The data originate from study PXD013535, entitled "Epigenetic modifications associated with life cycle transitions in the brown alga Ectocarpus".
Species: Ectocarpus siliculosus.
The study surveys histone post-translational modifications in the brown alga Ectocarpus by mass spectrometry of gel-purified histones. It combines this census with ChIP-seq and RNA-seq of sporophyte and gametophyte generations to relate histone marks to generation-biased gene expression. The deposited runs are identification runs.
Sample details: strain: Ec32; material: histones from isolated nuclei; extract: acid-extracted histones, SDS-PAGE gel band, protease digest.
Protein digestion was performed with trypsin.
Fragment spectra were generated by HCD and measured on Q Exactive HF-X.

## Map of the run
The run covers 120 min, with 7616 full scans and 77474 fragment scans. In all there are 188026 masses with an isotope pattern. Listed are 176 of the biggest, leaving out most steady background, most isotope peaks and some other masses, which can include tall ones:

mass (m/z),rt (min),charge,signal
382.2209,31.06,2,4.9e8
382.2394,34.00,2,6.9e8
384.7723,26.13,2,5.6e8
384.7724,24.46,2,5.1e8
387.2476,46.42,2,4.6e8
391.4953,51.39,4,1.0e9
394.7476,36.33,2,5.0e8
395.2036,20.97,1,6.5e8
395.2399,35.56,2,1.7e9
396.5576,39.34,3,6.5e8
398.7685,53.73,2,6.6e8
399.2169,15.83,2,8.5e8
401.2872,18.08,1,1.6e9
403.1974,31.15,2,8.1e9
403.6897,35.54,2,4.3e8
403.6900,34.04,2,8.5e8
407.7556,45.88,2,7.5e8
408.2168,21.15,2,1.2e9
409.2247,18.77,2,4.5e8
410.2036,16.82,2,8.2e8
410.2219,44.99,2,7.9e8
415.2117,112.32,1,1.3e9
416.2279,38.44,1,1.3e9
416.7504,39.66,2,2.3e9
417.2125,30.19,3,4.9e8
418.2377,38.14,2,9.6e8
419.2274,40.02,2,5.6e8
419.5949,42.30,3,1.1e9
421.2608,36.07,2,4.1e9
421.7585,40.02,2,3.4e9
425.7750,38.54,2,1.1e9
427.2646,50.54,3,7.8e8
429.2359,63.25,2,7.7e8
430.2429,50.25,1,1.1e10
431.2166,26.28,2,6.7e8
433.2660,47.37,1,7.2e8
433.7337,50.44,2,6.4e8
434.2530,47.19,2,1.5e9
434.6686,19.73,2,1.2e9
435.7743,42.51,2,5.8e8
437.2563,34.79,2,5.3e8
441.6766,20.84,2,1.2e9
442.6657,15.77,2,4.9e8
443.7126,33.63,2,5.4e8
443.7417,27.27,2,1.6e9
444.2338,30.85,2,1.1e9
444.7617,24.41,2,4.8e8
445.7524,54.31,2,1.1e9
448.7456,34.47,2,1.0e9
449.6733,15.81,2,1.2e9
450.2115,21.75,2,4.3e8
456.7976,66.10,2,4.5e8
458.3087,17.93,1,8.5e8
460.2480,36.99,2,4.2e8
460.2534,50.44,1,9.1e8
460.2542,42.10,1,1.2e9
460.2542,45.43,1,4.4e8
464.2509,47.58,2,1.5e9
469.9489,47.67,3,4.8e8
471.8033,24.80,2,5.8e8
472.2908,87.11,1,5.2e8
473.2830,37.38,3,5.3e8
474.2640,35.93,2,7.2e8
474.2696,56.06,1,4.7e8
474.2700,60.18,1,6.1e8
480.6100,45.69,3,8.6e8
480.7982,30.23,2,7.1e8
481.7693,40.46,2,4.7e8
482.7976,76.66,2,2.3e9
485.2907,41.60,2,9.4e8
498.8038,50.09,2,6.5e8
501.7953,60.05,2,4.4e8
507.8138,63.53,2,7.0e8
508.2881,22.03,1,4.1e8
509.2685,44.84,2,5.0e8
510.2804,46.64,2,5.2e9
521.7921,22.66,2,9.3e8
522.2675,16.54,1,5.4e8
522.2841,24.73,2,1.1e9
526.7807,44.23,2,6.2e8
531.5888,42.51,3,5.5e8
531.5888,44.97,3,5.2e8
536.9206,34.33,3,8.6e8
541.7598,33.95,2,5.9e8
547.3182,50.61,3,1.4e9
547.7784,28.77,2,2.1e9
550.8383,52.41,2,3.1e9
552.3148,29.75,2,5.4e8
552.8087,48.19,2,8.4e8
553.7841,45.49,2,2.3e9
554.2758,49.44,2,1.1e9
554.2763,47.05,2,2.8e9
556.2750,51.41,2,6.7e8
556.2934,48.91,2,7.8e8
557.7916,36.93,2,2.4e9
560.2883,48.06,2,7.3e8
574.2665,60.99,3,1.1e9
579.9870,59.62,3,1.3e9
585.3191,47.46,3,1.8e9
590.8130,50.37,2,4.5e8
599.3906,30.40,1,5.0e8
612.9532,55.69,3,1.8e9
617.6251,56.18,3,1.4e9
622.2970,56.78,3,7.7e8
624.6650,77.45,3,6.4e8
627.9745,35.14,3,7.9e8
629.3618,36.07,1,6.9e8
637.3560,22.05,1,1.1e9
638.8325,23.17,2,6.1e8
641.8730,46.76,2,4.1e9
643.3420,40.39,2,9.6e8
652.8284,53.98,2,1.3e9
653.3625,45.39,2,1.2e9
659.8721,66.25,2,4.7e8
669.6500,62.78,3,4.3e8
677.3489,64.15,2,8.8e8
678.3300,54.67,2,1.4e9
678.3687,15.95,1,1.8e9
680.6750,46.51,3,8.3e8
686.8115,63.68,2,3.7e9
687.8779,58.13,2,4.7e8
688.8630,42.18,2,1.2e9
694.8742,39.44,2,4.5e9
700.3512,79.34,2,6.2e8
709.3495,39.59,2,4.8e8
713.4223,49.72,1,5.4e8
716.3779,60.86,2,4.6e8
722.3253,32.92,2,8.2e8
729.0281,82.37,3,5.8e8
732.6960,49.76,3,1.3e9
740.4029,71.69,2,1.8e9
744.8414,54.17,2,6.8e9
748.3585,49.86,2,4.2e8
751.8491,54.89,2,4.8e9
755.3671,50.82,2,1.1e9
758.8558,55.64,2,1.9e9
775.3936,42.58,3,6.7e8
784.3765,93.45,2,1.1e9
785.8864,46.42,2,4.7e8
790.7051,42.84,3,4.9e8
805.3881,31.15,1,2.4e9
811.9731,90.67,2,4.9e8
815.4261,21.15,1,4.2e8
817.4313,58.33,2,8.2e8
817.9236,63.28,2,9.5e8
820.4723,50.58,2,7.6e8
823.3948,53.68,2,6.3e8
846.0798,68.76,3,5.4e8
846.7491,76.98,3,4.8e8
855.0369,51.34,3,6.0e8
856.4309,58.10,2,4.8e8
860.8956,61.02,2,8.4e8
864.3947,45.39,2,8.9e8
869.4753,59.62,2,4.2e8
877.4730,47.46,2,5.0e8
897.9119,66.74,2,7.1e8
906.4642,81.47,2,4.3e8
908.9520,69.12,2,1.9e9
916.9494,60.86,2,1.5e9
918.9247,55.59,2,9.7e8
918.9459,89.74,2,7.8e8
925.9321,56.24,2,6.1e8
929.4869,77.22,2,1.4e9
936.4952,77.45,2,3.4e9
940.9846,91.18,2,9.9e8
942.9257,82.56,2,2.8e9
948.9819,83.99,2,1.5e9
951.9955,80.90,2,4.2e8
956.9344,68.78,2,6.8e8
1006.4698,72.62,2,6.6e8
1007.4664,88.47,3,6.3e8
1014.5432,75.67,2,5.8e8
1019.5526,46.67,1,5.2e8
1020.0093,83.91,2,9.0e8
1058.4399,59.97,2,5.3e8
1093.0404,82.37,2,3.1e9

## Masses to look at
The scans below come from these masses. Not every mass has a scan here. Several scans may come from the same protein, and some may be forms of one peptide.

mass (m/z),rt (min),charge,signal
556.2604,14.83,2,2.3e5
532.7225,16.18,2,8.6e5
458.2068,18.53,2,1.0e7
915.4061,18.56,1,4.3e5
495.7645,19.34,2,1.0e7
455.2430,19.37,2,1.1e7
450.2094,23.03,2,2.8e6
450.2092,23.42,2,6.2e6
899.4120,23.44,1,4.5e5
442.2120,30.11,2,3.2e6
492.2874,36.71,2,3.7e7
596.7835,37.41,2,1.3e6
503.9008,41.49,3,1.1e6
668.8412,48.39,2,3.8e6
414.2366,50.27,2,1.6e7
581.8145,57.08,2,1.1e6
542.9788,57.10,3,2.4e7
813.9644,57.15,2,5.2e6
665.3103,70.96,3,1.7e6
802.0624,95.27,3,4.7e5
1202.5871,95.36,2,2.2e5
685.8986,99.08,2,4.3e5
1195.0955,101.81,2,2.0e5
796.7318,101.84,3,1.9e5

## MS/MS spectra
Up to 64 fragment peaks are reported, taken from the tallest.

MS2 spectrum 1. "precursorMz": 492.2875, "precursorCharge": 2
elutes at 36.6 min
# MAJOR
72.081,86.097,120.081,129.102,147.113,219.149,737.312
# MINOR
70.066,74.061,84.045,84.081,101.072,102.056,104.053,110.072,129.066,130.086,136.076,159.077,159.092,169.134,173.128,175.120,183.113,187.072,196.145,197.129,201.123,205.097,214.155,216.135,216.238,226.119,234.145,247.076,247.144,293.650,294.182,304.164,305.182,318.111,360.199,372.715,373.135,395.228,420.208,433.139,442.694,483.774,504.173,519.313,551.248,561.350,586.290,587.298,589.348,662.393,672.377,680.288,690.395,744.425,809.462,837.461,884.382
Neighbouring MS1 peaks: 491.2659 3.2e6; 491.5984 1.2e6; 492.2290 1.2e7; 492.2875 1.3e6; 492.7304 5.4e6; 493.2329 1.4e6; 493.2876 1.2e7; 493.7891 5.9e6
Peak annotations:
mz,ion
147.113,y(1) +K
294.182,y(2) +F
395.228,y(3) +T
589.348,b(5)
690.395,b(6) +T
837.461,b(7) +F
129.102,y(1)-H2O
130.086,y(1)-NH3
809.462,y(7)-H2O
672.377,b(6)-H2O
561.350,a(5)
483.774,precursor-NH3++
72.081,imm. V
74.061,imm. T
84.081,imm. K-NH3
86.097,imm. L/I
120.081,imm. F
136.076,imm. Y
Sequence: RLYGVTFK (70%) / none of these (30%)
Protein: 60S ribosomal protein L31 (Esi_0141_0063, D8LF70), if the peptide is right
Apparently also in the isolation window: VFGEMDASK, 2+, precursor 492.23. Ions: y(2) 234.145, b(2) 247.144, b(3) 304.164, y(3) 305.182, y(4) 420.208, y(5) 551.248, y(7) 737.312, y(8) 884.382

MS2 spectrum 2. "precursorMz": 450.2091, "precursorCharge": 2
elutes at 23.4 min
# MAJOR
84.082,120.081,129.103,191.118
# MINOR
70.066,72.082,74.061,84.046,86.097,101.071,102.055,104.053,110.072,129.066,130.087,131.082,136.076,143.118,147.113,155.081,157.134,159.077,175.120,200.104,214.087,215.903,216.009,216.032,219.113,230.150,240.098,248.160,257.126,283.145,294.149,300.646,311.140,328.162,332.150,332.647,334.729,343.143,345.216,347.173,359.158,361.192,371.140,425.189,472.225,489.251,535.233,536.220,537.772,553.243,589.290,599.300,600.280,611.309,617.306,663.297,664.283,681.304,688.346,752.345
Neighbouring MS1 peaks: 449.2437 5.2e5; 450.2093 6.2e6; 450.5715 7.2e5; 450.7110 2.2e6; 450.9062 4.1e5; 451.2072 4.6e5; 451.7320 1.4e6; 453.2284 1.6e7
Peak annotations:
mz,ion
147.113,y(1) +K
294.149,y(2) +M(+15.99)
425.189,y(3) +M
553.243,y(4) +Q
681.304,y(5) +Q
752.345,y(6) +A
219.113,b(2) +FA
347.173,b(3) +Q
129.103,y(1)-H2O
130.087,y(1)-NH3
230.150,y(2)-CH4SO
361.192,y(3)-CH4SO
489.251,y(4)-CH4SO
536.220,y(4)-NH3
617.306,y(5)-CH4SO
664.283,y(5)-NH3
332.647,y(5)-NH3++
688.346,y(6)-CH4SO
191.118,a(2)
200.104,internal-AQ
257.126,internal-QQ
328.162,internal-AQQ
84.046,imm. Q-NH3
84.082,imm. K-NH3
101.071,imm. Q
104.053,imm. M
120.081,imm. F
Sequence: FAQQMM(+15.99)K (95%)
Protein: 60S ribosomal protein L31 (Esi_0141_0063, D8LF70)

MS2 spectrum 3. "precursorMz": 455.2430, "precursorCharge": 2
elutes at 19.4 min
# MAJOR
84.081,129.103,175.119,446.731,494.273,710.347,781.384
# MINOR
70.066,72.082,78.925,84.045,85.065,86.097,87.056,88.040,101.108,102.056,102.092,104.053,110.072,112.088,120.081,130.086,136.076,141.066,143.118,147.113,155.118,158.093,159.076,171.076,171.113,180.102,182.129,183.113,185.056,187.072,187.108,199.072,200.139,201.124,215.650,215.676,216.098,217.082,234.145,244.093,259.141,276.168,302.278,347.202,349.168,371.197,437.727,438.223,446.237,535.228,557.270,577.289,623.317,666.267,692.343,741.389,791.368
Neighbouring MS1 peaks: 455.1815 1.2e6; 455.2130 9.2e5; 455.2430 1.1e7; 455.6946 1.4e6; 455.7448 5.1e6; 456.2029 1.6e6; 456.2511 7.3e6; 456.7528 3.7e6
Peak annotations:
mz,ion
175.119,y(1) +R
276.168,y(2) +T
347.202,y(3) +A
494.273,y(4) +F
623.317,y(5) +E
710.347,y(6) +S
781.384,y(7) +A
200.139,b(2) +KA
158.093,y(1)-NH3
259.141,y(2)-NH3
692.343,y(6)-H2O
182.129,b(2)-H2O
183.113,b(2)-NH3
101.108,a(1)
446.237,precursor-H2O++
446.731,precursor-NH3++
84.045,imm. E-H2O
84.081,imm. K-NH3
102.056,imm. E
112.088,imm. R-NH3
120.081,imm. F
Sequence: KASEFATR (99%)
Protein: 60S ribosomal protein L31 (Esi_0141_0063, D8LF70)

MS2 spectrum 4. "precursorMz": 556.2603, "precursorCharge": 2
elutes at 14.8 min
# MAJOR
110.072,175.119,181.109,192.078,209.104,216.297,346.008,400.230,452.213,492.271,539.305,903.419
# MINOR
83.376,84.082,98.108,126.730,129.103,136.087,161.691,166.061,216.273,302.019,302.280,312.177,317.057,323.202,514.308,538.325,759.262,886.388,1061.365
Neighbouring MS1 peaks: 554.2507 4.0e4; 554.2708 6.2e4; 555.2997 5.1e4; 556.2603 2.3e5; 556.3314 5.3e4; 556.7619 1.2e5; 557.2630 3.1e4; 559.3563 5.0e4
Peak annotations: none
Sequence: no peptide assigned

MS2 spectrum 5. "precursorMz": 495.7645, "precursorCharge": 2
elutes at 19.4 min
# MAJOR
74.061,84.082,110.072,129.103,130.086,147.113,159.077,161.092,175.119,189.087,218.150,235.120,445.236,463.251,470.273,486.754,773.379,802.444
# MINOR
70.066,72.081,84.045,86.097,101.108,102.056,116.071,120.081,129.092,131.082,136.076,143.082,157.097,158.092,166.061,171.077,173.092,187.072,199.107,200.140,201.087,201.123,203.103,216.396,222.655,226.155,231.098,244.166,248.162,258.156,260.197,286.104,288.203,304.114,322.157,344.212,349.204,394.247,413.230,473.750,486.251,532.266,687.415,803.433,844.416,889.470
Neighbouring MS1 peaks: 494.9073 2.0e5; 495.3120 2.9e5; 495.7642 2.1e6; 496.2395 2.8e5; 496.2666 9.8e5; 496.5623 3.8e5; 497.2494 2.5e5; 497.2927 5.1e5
Peak annotations:
mz,ion
147.113,y(1) +K
218.150,y(2) +A
687.415,y(6)
344.212,y(6)++
802.444,y(7) +D
889.470,y(8) +S
445.236,y(8)++
189.087,b(2) +TS
304.114,b(3) +D
773.379,b(7)
844.416,b(8) +A
129.103,y(1)-H2O
130.086,y(1)-NH3
200.140,y(2)-H2O
201.123,y(2)-NH3
171.077,b(2)-H2O
286.104,b(3)-H2O
74.061,a(1)
161.092,a(2)
486.754,precursor-H2O++
159.077,internal-DA-CO
187.072,internal-DA
470.273,internal-DVRV
72.081,imm. V
84.082,imm. K-NH3
101.108,imm. K
Sequence: TSDVRVDAK (99%)
Protein: 60S ribosomal protein L31 (Esi_0141_0063, D8LF70)

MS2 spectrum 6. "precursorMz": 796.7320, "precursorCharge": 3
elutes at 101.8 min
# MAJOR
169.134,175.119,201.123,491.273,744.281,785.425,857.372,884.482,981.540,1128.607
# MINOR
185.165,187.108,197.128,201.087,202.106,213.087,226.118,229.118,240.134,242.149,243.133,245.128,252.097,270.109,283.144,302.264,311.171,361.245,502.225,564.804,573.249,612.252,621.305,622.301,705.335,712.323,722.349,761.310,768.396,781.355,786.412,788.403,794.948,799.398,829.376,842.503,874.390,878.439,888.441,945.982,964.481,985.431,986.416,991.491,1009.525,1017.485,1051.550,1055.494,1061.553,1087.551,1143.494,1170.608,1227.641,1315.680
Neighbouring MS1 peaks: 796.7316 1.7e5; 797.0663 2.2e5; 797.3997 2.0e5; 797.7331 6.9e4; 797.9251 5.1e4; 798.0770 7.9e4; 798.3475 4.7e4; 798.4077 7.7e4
Peak annotations:
mz,ion
361.245,y(3) +TLK
785.425,y(6) +NYF
884.482,y(7) +V
981.540,y(8) +P
491.273,y(8)++
1128.607,y(9) +F
564.804,y(9)++
229.118,b(2) +LD
573.249,b(5) +NTE
761.310,b(7) +GM
874.390,b(8) +I
768.396,y(6)-NH3
964.481,y(17)-NH3++
612.252,b(6)-H2O
744.281,b(7)-NH3
857.372,b(8)-NH3
985.431,b(9)-H2O
986.416,b(9)-NH3
1143.494,b(11)-H2O
201.123,a(2)
169.134,internal-PV-CO
187.108,internal-SV
197.128,internal-PV
201.087,internal-EA
243.133,internal-IE
245.128,internal-FP
311.171,internal-PVN
621.305,internal-PVNYF
722.349,internal-PVNYFT
Sequence: LDNTEGMIEASVFPVNYFTLK (90%)
Protein: Uncharacterized protein (Esi_0035_0078, D7FYU6)

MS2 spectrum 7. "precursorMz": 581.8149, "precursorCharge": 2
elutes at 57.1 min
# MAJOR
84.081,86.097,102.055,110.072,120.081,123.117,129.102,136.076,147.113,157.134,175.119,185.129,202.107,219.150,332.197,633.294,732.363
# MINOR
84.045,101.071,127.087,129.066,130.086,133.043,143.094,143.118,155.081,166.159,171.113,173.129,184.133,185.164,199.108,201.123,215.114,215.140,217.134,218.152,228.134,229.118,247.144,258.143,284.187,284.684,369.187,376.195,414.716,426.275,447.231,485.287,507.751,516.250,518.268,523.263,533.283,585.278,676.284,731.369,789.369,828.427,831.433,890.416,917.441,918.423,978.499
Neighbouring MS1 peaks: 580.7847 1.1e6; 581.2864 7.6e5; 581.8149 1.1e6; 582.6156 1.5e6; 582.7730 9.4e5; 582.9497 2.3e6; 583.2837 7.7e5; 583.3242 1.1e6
Peak annotations:
mz,ion
175.119,y(1) +R
376.195,y(4) +GSG
447.231,y(5) +A
518.268,y(6) +A
633.294,y(7) +D
732.363,y(8) +V
831.433,y(9) +V
978.499,y(10) +F
185.129,b(2) +AL
332.197,b(3) +F
215.114,y(2)-NH3
157.134,a(2)
86.097,imm. L/I
120.081,imm. F
Sequence: ALFVVDAAGSGR (99%)
Protein: Ribosome biogenesis protein NOP53 (Esi_0640_0006, D7G5F1)

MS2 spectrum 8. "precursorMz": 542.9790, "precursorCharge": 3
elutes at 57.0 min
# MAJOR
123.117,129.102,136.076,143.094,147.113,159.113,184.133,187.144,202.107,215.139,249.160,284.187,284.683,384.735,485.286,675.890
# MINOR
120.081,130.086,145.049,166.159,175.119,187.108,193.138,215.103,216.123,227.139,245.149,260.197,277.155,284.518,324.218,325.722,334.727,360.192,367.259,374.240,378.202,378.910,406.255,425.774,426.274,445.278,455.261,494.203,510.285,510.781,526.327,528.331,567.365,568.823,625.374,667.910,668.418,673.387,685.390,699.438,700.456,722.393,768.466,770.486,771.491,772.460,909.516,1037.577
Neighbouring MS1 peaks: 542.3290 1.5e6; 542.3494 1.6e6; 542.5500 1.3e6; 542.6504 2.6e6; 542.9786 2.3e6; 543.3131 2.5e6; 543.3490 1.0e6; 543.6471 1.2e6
Peak annotations:
mz,ion
147.113,y(1) +K
260.197,y(2) +I
374.240,y(3) +N
445.278,y(4) +A
673.387,y(6) +EV
772.460,y(7) +V
909.516,y(8) +H
455.261,y(8)++
1037.577,y(9) +Q
568.823,y(10)++ +V
675.890,y(12)++ +TL
277.155,b(2) +LY
378.202,b(3) +T
129.102,y(1)-H2O
130.086,y(1)-NH3
510.285,y(9)-H2O++
510.781,y(9)-NH3++
360.192,b(3)-H2O
249.160,a(2)
136.076,imm. Y
Sequence: LYTLVQHVEVANIK (99%)
Protein: 60S ribosomal protein L31 (Esi_0141_0063, D8LF70)

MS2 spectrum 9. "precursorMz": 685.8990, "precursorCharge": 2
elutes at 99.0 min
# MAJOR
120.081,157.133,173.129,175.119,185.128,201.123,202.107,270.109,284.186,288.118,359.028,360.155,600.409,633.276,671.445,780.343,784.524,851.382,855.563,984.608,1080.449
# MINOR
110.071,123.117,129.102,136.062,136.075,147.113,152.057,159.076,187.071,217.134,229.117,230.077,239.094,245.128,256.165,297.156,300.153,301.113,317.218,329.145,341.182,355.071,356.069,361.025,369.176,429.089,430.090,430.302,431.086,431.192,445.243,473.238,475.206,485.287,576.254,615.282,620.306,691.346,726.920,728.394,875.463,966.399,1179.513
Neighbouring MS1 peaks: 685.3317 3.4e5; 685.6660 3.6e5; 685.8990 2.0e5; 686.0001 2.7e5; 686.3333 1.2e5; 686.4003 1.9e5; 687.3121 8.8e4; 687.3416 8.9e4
Peak annotations:
mz,ion
147.113,y(1) +K
317.218,y(3) +GL
430.302,y(4) +L
600.409,y(6) +GL
671.445,y(7) +A
784.524,y(8) +L
855.563,y(9) +A
984.608,y(10) +E
187.071,b(2) +AD
288.118,b(3) +T
129.102,y(1)-H2O
270.109,b(3)-H2O
369.176,b(4)-H2O
159.076,a(2)
256.165,internal-ALA
300.153,internal-VEA
Sequence: ADTVEALAGLLGLK (99%)
Protein: Nuclear pore localisation protein NPL4 C-terminal domain-containing protein (Esi_0070_0117, D8LS99)

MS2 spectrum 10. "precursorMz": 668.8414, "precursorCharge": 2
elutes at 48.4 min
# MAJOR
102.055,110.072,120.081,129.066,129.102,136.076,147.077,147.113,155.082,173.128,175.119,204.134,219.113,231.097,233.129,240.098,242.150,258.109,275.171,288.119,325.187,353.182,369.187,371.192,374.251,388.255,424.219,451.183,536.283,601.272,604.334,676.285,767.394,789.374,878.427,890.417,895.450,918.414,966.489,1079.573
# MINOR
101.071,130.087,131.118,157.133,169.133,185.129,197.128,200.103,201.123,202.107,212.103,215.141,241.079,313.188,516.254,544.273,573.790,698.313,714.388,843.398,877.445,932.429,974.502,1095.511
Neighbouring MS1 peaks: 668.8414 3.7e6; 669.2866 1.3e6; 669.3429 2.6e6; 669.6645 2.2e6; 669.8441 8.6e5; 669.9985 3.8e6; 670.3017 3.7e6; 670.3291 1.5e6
Peak annotations:
mz,ion
147.113,y(1) +K
204.134,y(2) +G
275.171,y(3) +A
388.255,y(4) +L
604.334,y(6) +SE
767.394,y(7) +Y
895.450,y(8) +Q
966.489,y(9) +A
1079.573,y(10) +L
258.109,b(2) +EQ
371.192,b(3) +L
129.102,y(1)-H2O
130.087,y(1)-NH3
877.445,y(8)-H2O
878.427,y(8)-NH3
240.098,b(2)-H2O
241.079,b(2)-NH3
353.182,b(3)-H2O
424.219,b(4)-H2O
102.055,a(1)
129.066,internal-AG
157.133,internal-LA-CO
185.129,internal-LA
200.103,internal-AQ
242.150,internal-QL
313.188,internal-QLA
101.071,imm. Q
136.076,imm. Y
Sequence: EQLAQYSELAGK (99%)
Protein: Uncharacterized protein (Esi_0035_0078, D7FYU6)

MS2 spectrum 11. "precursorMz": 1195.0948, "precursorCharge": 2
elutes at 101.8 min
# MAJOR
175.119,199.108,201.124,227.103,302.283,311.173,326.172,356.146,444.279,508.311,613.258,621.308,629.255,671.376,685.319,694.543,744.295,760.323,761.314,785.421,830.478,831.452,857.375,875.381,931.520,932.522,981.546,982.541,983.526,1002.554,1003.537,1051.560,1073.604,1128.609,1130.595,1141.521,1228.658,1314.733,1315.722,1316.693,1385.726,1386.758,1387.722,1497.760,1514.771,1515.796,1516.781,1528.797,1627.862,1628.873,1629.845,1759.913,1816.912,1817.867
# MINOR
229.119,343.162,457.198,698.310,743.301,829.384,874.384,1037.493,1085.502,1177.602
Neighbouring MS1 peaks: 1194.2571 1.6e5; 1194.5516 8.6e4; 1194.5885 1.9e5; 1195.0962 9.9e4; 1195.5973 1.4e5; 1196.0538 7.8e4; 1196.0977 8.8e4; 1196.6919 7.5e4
Peak annotations:
mz,ion
508.311,y(4)
671.376,y(5) +Y
785.421,y(6) +N
981.546,y(8) +PV
1128.609,y(9) +F
1314.733,y(11) +SV
1385.726,y(12) +A
1514.771,y(13) +E
1627.862,y(14) +I
229.119,b(2) +LD
343.162,b(3) +N
761.314,b(7)
874.384,b(8) +I
1497.760,y(13)-NH3
613.258,b(6)-NH3
743.301,b(7)-H2O
744.295,b(7)-NH3
857.375,b(8)-NH3
201.124,a(2)
311.173,internal-PVN
875.381,b(8) isotope
982.541,y(8) isotope
1628.873,y(14) isotope
Sequence: LDNTEGMIEASVFPVNYFTLK selected as M+1 (99%)
Protein: Uncharacterized protein (Esi_0035_0078, D7FYU6)

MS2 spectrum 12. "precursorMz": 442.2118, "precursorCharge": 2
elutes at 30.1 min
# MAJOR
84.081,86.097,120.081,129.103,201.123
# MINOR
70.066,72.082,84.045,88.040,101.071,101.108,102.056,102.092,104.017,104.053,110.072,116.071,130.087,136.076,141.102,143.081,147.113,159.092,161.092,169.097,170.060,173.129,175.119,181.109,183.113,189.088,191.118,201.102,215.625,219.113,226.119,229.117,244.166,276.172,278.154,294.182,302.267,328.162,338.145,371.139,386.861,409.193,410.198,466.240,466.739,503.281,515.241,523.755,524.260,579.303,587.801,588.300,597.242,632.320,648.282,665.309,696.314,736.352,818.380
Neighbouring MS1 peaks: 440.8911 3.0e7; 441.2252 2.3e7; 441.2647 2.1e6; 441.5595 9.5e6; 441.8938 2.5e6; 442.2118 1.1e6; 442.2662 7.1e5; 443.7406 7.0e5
Against scan 2, this peptide measures about 15.99 Da lighter. The peaks in common include that scan's b(2) and y(1). Shifted by that mass: that scan's y(2) to 278.154, y(3) to 409.193, y(5) to 665.309, y(6) to 736.352.
Peak annotations:
mz,ion
147.113,y(1) +K
278.154,y(2) +M
409.193,y(3) +M
665.309,y(5) +QQ
736.352,y(6) +A
219.113,b(2) +FA
129.103,y(1)-H2O
130.087,y(1)-NH3
648.282,y(5)-NH3
201.102,b(2)-H2O
191.118,a(2)
328.162,internal-AQQ
84.045,imm. Q-NH3
84.081,imm. K-NH3
101.071,imm. Q
101.108,imm. K
104.053,imm. M
120.081,imm. F
Sequence: FAQQMMK (99%)
Protein: 60S ribosomal protein L31 (Esi_0141_0063, D8LF70)

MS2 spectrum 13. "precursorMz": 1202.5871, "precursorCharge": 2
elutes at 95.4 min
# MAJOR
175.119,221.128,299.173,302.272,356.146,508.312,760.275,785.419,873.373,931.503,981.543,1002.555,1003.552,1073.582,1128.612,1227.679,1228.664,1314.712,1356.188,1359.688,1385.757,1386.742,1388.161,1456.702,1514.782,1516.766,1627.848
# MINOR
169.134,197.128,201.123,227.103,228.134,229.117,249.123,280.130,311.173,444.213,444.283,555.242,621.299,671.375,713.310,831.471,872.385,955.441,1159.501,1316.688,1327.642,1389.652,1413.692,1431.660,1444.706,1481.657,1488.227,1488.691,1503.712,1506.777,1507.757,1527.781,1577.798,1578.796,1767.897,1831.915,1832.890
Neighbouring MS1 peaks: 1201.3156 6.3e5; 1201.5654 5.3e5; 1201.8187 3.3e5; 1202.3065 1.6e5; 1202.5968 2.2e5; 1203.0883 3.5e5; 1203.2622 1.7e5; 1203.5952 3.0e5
Compared with scan 6, this peptide measures about 15.99 Da heavier. Shared peaks include scan 6's b(2), y(6), y(8) and y(9).
Peak annotations:
mz,ion
508.312,y(4)
671.375,y(5) +Y
785.419,y(6) +N
981.543,y(8) +PV
1128.612,y(9) +F
1227.679,y(10) +V
1314.712,y(11) +S
1385.757,y(12) +A
1514.782,y(13) +E
1627.848,y(14) +I
1831.915,y(16) +GM(+15.99)
229.117,b(2) +LD
444.213,b(4) +NT
555.242,b(5)-H2O
713.310,b(7)-CH4SO
760.275,b(7)-NH3
872.385,b(8)-H2O
873.373,b(8)-NH3
955.441,b(9)-CH4SO
1159.501,b(11)-H2O
1456.702,b(14)-CH4SO
201.123,a(2)
169.134,internal-PV-CO
197.128,internal-PV
221.128,internal-FT-CO
249.123,internal-FT
311.173,internal-PVN
621.299,internal-PVNYF
Sequence: LDNTEGM(+15.99)IEASVFPVNYFTLK (99%)
Protein: Uncharacterized protein (Esi_0035_0078, D7FYU6)

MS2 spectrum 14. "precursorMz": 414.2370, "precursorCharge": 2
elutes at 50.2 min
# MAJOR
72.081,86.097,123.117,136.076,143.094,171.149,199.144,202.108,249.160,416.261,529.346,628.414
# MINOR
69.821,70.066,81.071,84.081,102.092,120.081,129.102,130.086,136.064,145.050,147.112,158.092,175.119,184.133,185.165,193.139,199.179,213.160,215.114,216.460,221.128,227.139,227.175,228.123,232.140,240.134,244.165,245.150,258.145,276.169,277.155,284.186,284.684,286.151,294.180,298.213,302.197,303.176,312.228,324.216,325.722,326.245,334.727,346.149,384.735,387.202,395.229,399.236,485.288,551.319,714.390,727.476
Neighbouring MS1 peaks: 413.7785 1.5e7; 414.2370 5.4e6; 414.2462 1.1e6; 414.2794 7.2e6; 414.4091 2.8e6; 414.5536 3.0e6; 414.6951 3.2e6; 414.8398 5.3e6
Peak annotations:
mz,ion
147.112,y(1) +K
294.180,y(2) +F
395.229,y(3) +T
551.319,y(5) +GV
277.155,b(2) +LY
129.102,y(1)-H2O
130.086,y(1)-NH3
276.169,y(2)-H2O
249.160,a(2)
240.134,internal-GVT-H2O
258.145,internal-GVT
72.081,imm. V
84.081,imm. K-NH3
86.097,imm. L/I
120.081,imm. F
136.076,imm. Y
Sequence: LYGVTFK (95%)
Protein: 60S ribosomal protein L31 (Esi_0141_0063, D8LF70)
Apparently also in the isolation window: VVVLLAGR, 2+, precursor 413.78. Ions: y(1) 175.119, b(2) 199.144, y(2) 232.140, b(3) 298.213, y(3) 303.176, y(4) 416.261, y(5) 529.346, y(6) 628.414

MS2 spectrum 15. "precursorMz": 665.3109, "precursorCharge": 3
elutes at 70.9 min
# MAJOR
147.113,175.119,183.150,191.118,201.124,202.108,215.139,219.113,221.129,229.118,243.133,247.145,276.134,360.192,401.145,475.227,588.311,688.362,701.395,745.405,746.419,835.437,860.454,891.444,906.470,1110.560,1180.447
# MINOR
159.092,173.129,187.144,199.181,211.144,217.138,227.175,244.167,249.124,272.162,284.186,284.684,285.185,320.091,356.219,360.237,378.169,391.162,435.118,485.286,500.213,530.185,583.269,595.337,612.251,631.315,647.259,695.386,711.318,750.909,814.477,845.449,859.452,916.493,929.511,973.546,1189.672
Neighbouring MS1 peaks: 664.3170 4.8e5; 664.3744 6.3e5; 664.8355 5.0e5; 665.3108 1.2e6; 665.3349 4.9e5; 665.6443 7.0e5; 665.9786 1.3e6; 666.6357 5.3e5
Peak annotations: none
Sequence: no peptide assigned

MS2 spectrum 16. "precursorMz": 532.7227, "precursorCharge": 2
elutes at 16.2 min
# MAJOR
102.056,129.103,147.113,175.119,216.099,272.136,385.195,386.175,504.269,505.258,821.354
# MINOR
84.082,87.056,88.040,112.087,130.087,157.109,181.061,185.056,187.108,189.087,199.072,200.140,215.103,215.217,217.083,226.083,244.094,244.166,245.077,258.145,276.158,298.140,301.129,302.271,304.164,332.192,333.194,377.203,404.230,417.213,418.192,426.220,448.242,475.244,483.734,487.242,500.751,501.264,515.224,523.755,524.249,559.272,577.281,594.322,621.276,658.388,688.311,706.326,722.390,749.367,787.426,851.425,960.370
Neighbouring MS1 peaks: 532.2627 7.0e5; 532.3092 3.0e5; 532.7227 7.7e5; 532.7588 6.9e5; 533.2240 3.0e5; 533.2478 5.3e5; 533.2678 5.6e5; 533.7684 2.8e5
Peak annotations:
mz,ion
147.113,y(1) +K
276.158,y(2) +E
377.203,y(3) +T
448.242,y(4) +A
577.281,y(5) +E
706.326,y(6) +E
821.354,y(7) +D
244.094,b(2) +NE
129.103,y(1)-H2O
130.087,y(1)-NH3
258.145,y(2)-H2O
559.272,y(5)-H2O
688.311,y(6)-H2O
226.083,b(2)-H2O
87.056,a(1)
216.099,a(2)
84.082,imm. K-NH3
88.040,imm. D
102.056,imm. E
Sequence: NEDEEATEK (99%)
Protein: 60S ribosomal protein L31 (Esi_0141_0063, D8LF70)

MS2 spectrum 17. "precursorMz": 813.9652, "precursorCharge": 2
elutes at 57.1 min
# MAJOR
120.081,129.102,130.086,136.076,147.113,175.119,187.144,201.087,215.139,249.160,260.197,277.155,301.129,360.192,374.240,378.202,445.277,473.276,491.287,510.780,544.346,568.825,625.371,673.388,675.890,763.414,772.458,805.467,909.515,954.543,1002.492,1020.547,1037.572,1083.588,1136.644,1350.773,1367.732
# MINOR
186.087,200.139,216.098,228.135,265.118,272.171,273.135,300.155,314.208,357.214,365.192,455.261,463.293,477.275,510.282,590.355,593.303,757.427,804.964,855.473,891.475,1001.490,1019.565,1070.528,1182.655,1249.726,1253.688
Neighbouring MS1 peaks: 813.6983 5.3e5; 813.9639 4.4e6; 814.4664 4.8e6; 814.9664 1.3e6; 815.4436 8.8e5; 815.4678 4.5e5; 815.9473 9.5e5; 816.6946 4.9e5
The same neutral mass as scan 8, in a different charge state and at about the same time. Shared peaks include that scan's y(4), y(6), y(7), y(8), y(8)++, y(9), y(10)++ and y(12)++.
Peak annotations:
mz,ion
147.113,y(1) +K
260.197,y(2) +I
374.240,y(3) +N
445.277,y(4) +A
544.346,y(5) +V
673.388,y(6) +E
772.458,y(7) +V
909.515,y(8) +H
455.261,y(8)++
1037.572,y(9) +Q
1136.644,y(10) +V
568.825,y(10)++
1249.726,y(11) +L
625.371,y(11)++
1350.773,y(12) +T
675.890,y(12)++
757.427,y(13)++ +Y
277.155,b(2) +LY
378.202,b(3) +T
491.287,b(4) +L
590.355,b(5) +V
855.473,b(7) +QH
954.543,b(8) +V
1083.588,b(9) +E
1182.655,b(10) +V
1253.688,b(11) +A
1367.732,b(12) +N
129.102,y(1)-H2O
130.086,y(1)-NH3
357.214,y(3)-NH3
1019.565,y(9)-H2O
1020.547,y(9)-NH3
510.282,y(9)-H2O++
510.780,y(9)-NH3++
360.192,b(3)-H2O
473.276,b(4)-H2O
249.160,a(2)
463.293,a(4)
804.964,precursor-H2O++
186.087,internal-AN
187.144,internal-TL-CO
200.139,internal-VQ-CO
215.139,internal-TL
228.135,internal-VQ
265.118,internal-YT
300.155,internal-EVA
314.208,internal-TLV
365.192,internal-VQH
136.076,imm. Y
805.467,precursor-H2O++ isotope
Sequence: LYTLVQHVEVANIK (99%)
Protein: 60S ribosomal protein L31 (Esi_0141_0063, D8LF70)

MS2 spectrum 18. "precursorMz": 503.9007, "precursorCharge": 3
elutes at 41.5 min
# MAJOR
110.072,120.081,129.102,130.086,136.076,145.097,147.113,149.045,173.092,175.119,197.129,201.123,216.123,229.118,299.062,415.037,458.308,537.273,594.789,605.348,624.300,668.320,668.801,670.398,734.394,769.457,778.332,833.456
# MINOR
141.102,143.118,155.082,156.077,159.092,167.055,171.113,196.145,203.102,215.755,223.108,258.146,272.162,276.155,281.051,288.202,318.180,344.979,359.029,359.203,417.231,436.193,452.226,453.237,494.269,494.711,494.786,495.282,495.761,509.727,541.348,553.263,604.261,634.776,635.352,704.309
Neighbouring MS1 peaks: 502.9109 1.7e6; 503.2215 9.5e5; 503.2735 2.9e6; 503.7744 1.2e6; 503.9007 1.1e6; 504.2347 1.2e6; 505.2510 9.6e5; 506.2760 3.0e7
Peak annotations:
mz,ion
147.113,y(1) +K
276.155,y(2) +E
203.102,y(3)++ +E
436.193,y(7)++
509.727,y(8)++ +F
634.776,y(10)++ +SY
129.102,y(1)-H2O
130.086,y(1)-NH3
258.146,y(2)-H2O
494.711,b(8)-H2O++
110.072,imm. H
120.081,imm. F
136.076,imm. Y
Sequence: QLSYFHDDVEEK (99%)
Protein: Uncharacterized protein (Esi_0035_0078, D7FYU6)
Apparently also in the isolation window: TAVEM(+15.99)GLLR, 2+, precursor 503.27. Ions: b(2) 173.092, y(1) 175.119, b(3) 272.162, y(2) 288.202, y(4) 458.308, y(5) 605.348, y(7) 833.456

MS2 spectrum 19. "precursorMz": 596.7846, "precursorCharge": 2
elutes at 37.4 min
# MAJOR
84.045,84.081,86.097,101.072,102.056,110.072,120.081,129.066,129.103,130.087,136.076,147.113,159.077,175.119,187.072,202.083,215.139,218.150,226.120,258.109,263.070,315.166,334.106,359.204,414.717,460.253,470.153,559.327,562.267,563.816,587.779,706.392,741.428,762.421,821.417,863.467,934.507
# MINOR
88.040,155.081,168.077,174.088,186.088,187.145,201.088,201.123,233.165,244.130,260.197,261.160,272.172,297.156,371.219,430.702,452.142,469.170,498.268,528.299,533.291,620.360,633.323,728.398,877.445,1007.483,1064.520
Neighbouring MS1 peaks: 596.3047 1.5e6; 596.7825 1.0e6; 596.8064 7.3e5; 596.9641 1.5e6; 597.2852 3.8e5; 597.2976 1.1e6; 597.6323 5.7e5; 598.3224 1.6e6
Peak annotations:
mz,ion
175.119,y(1) +R
272.172,y(2) +P
359.204,y(3) +S
460.253,y(4) +T
559.327,y(5) +V
706.392,y(6) +F
821.417,y(7) +D
1007.483,y(9) +GE
186.088,b(2) +QG
168.077,b(2)-H2O
469.170,b(5)-H2O
470.153,b(5)-NH3
101.072,a(1)
587.779,precursor-H2O++
84.045,imm. E-H2O
88.040,imm. D
102.056,imm. E
120.081,imm. F
Sequence: QGGEDFVTSPR (99%)
Protein: Ribosome biogenesis protein NOP53 (Esi_0640_0006, D7G5F1)

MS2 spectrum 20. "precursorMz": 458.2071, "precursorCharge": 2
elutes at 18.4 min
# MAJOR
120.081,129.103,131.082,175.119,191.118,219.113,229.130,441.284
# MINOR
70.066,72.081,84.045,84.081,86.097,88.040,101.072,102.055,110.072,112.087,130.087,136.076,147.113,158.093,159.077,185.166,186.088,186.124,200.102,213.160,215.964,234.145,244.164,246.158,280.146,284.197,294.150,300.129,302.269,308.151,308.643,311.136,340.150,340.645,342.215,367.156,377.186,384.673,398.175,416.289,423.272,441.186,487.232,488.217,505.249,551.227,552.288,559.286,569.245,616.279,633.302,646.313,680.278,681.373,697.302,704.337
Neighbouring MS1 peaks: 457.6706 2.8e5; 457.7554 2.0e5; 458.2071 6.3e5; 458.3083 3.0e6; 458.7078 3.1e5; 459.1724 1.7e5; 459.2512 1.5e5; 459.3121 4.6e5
Relative to scan 2, this peptide measures about 16.00 Da heavier. The peaks in common include that scan's b(2), y(1) and y(2). Moved by the same mass: scan 2's y(3) to 441.186, y(4) to 569.245, y(5) to 697.302.
Peak annotations:
mz,ion
147.113,y(1) +K
294.150,y(2) +M(+15.99)
441.186,y(3) +M(+15.99)
569.245,y(4) +Q
697.302,y(5) +Q
384.673,y(6)++ +A
219.113,b(2) +FA
129.103,y(1)-H2O
130.087,y(1)-NH3
377.186,y(3)-CH4SO
633.302,y(5)-CH4SO
680.278,y(5)-NH3
340.645,y(5)-NH3++
704.337,y(6)-CH4SO
191.118,a(2)
84.045,imm. Q-NH3
84.081,imm. K-NH3
101.072,imm. Q
120.081,imm. F
Sequence: FAQQM(+15.99)M(+15.99)K (99%)
Protein: 60S ribosomal protein L31 (Esi_0141_0063, D8LF70)

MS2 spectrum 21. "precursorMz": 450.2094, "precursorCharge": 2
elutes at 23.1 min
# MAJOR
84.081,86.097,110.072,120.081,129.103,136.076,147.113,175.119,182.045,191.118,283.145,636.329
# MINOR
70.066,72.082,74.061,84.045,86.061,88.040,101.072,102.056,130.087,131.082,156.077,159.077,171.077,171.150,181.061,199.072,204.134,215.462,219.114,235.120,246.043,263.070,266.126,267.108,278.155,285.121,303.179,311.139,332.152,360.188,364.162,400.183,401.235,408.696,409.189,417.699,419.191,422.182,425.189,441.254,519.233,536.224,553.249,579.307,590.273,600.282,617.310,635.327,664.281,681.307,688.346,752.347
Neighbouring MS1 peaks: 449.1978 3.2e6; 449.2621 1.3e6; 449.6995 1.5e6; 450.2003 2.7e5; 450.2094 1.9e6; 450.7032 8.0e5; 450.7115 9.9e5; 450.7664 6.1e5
The same precursor as scan 2 and at about the same time. A modification may sit on another residue here, which would move the fragments between the two sites. Shared peaks include that scan's b(2), y(1), y(3), y(4), y(5) and y(6).
Peak annotations:
mz,ion
147.113,y(1) +K
278.155,y(2) +M
425.189,y(3) +M(+15.99)
553.249,y(4) +Q
681.307,y(5) +Q
752.347,y(6) +A
219.114,b(2) +FA
129.103,y(1)-H2O
130.087,y(1)-NH3
536.224,y(4)-NH3
617.310,y(5)-CH4SO
664.281,y(5)-NH3
688.346,y(6)-CH4SO
191.118,a(2)
84.045,imm. Q-NH3
84.081,imm. K-NH3
101.072,imm. Q
120.081,imm. F
Sequence: FAQQM(+15.99)MK (90%) / FAQQMM(+15.99)K (5%)
The peaks do not settle the modification site.
Protein: 60S ribosomal protein L31 (Esi_0141_0063, D8LF70)

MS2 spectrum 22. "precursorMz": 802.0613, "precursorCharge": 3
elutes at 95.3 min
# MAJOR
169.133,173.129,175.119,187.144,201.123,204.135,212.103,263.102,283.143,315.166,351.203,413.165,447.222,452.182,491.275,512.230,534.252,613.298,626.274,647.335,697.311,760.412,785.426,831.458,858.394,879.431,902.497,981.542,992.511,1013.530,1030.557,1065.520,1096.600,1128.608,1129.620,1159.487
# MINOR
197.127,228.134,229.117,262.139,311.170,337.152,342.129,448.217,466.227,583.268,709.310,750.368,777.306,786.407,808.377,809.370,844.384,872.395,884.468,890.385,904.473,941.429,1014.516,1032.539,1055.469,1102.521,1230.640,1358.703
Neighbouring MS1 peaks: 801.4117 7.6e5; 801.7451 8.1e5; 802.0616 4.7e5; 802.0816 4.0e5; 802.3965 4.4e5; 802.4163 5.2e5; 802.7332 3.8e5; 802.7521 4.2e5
The same neutral mass as scan 13, in a different charge state and at about the same time. Recurring here: scan 13's b(2), y(6), y(8) and y(9).
Peak annotations:
mz,ion
785.426,y(6)
981.542,y(8) +PV
491.275,y(8)++
1128.608,y(9) +F
229.117,b(2) +LD
777.306,b(7)
890.385,b(8) +I
879.431,y(15)-NH3++
872.395,b(8)-H2O
1159.487,b(11)-H2O
201.123,a(2)
315.166,a(3)
311.170,internal-PVN
Sequence: LDNTEGM(+15.99)IEASVFPVNYFTLK (90%)
Protein: Uncharacterized protein (Esi_0035_0078, D7FYU6)
Apparently also in the isolation window: SINPDEAVAFGATVQAAILSGQDK, 3+, precursor 801.41. Ions: y(2) 262.139, y(4) 447.222, y(5) 534.252, y(6) 647.335, y(8) 831.458, y(9) 902.497, y(10) 1030.557, y(11) 1129.620

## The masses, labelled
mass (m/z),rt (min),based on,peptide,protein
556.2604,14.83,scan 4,unknown,-
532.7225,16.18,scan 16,NEDEEATEK,60S ribosomal protein L31 (D8LF70)
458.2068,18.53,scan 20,FAQQM(+15.99)M(+15.99)K,60S ribosomal protein L31 (D8LF70)
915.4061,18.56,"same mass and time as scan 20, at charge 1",FAQQM(+15.99)M(+15.99)K,60S ribosomal protein L31 (D8LF70)
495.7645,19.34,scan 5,TSDVRVDAK,60S ribosomal protein L31 (D8LF70)
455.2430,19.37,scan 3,KASEFATR,60S ribosomal protein L31 (D8LF70)
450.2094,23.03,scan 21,FAQQM(+15.99)MK (site uncertain),60S ribosomal protein L31 (D8LF70)
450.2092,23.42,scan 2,FAQQMM(+15.99)K,60S ribosomal protein L31 (D8LF70)
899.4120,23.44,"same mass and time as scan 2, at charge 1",FAQQMM(+15.99)K,60S ribosomal protein L31 (D8LF70)
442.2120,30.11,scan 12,FAQQMMK,60S ribosomal protein L31 (D8LF70)
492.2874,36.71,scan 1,RLYGVTFK (uncertain),"60S ribosomal protein L31 (D8LF70), if the peptide is right"
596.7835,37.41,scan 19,QGGEDFVTSPR,Ribosome biogenesis protein NOP53 (D7G5F1)
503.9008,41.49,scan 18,QLSYFHDDVEEK,Uncharacterized protein (D7FYU6)
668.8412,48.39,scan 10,EQLAQYSELAGK,Uncharacterized protein (D7FYU6)
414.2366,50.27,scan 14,LYGVTFK,60S ribosomal protein L31 (D8LF70)
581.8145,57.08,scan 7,ALFVVDAAGSGR,Ribosome biogenesis protein NOP53 (D7G5F1)
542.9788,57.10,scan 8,LYTLVQHVEVANIK,60S ribosomal protein L31 (D8LF70)
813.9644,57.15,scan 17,LYTLVQHVEVANIK,60S ribosomal protein L31 (D8LF70)
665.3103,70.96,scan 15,unknown,-
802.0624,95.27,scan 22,LDNTEGM(+15.99)IEASVFPVNYFTLK,Uncharacterized protein (D7FYU6)
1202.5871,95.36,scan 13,LDNTEGM(+15.99)IEASVFPVNYFTLK,Uncharacterized protein (D7FYU6)
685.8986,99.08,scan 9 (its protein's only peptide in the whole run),ADTVEALAGLLGLK,Nuclear pore localisation protein NPL4 C-terminal domain-containing protein (D8LS99) (rests on one peptide)
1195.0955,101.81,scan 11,LDNTEGMIEASVFPVNYFTLK selected as M+1,Uncharacterized protein (D7FYU6)
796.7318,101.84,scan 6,LDNTEGMIEASVFPVNYFTLK,Uncharacterized protein (D7FYU6)

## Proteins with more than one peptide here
- Scans 2, 3, 5, 8, 12, 14, 16, 17, 20 and 21: 6 peptides of 60S ribosomal protein L31 (Esi_0141_0063, D8LF70). These scans cover residues 6-13, 23-29, 42-57 and 83-105 of its 115 residues. Scan 1 may belong here too.
- Scans 6, 10, 11, 13, 18 and 22: 3 peptides of Uncharacterized protein (Esi_0035_0078, D7FYU6). These scans cover residues 55-66 and 88-120 of its 134 residues.
- Scans 7 and 19: 2 peptides of Ribosome biogenesis protein NOP53 (Esi_0640_0006, D7G5F1). These scans cover residues 40-51 and 156-166 of its 391 residues.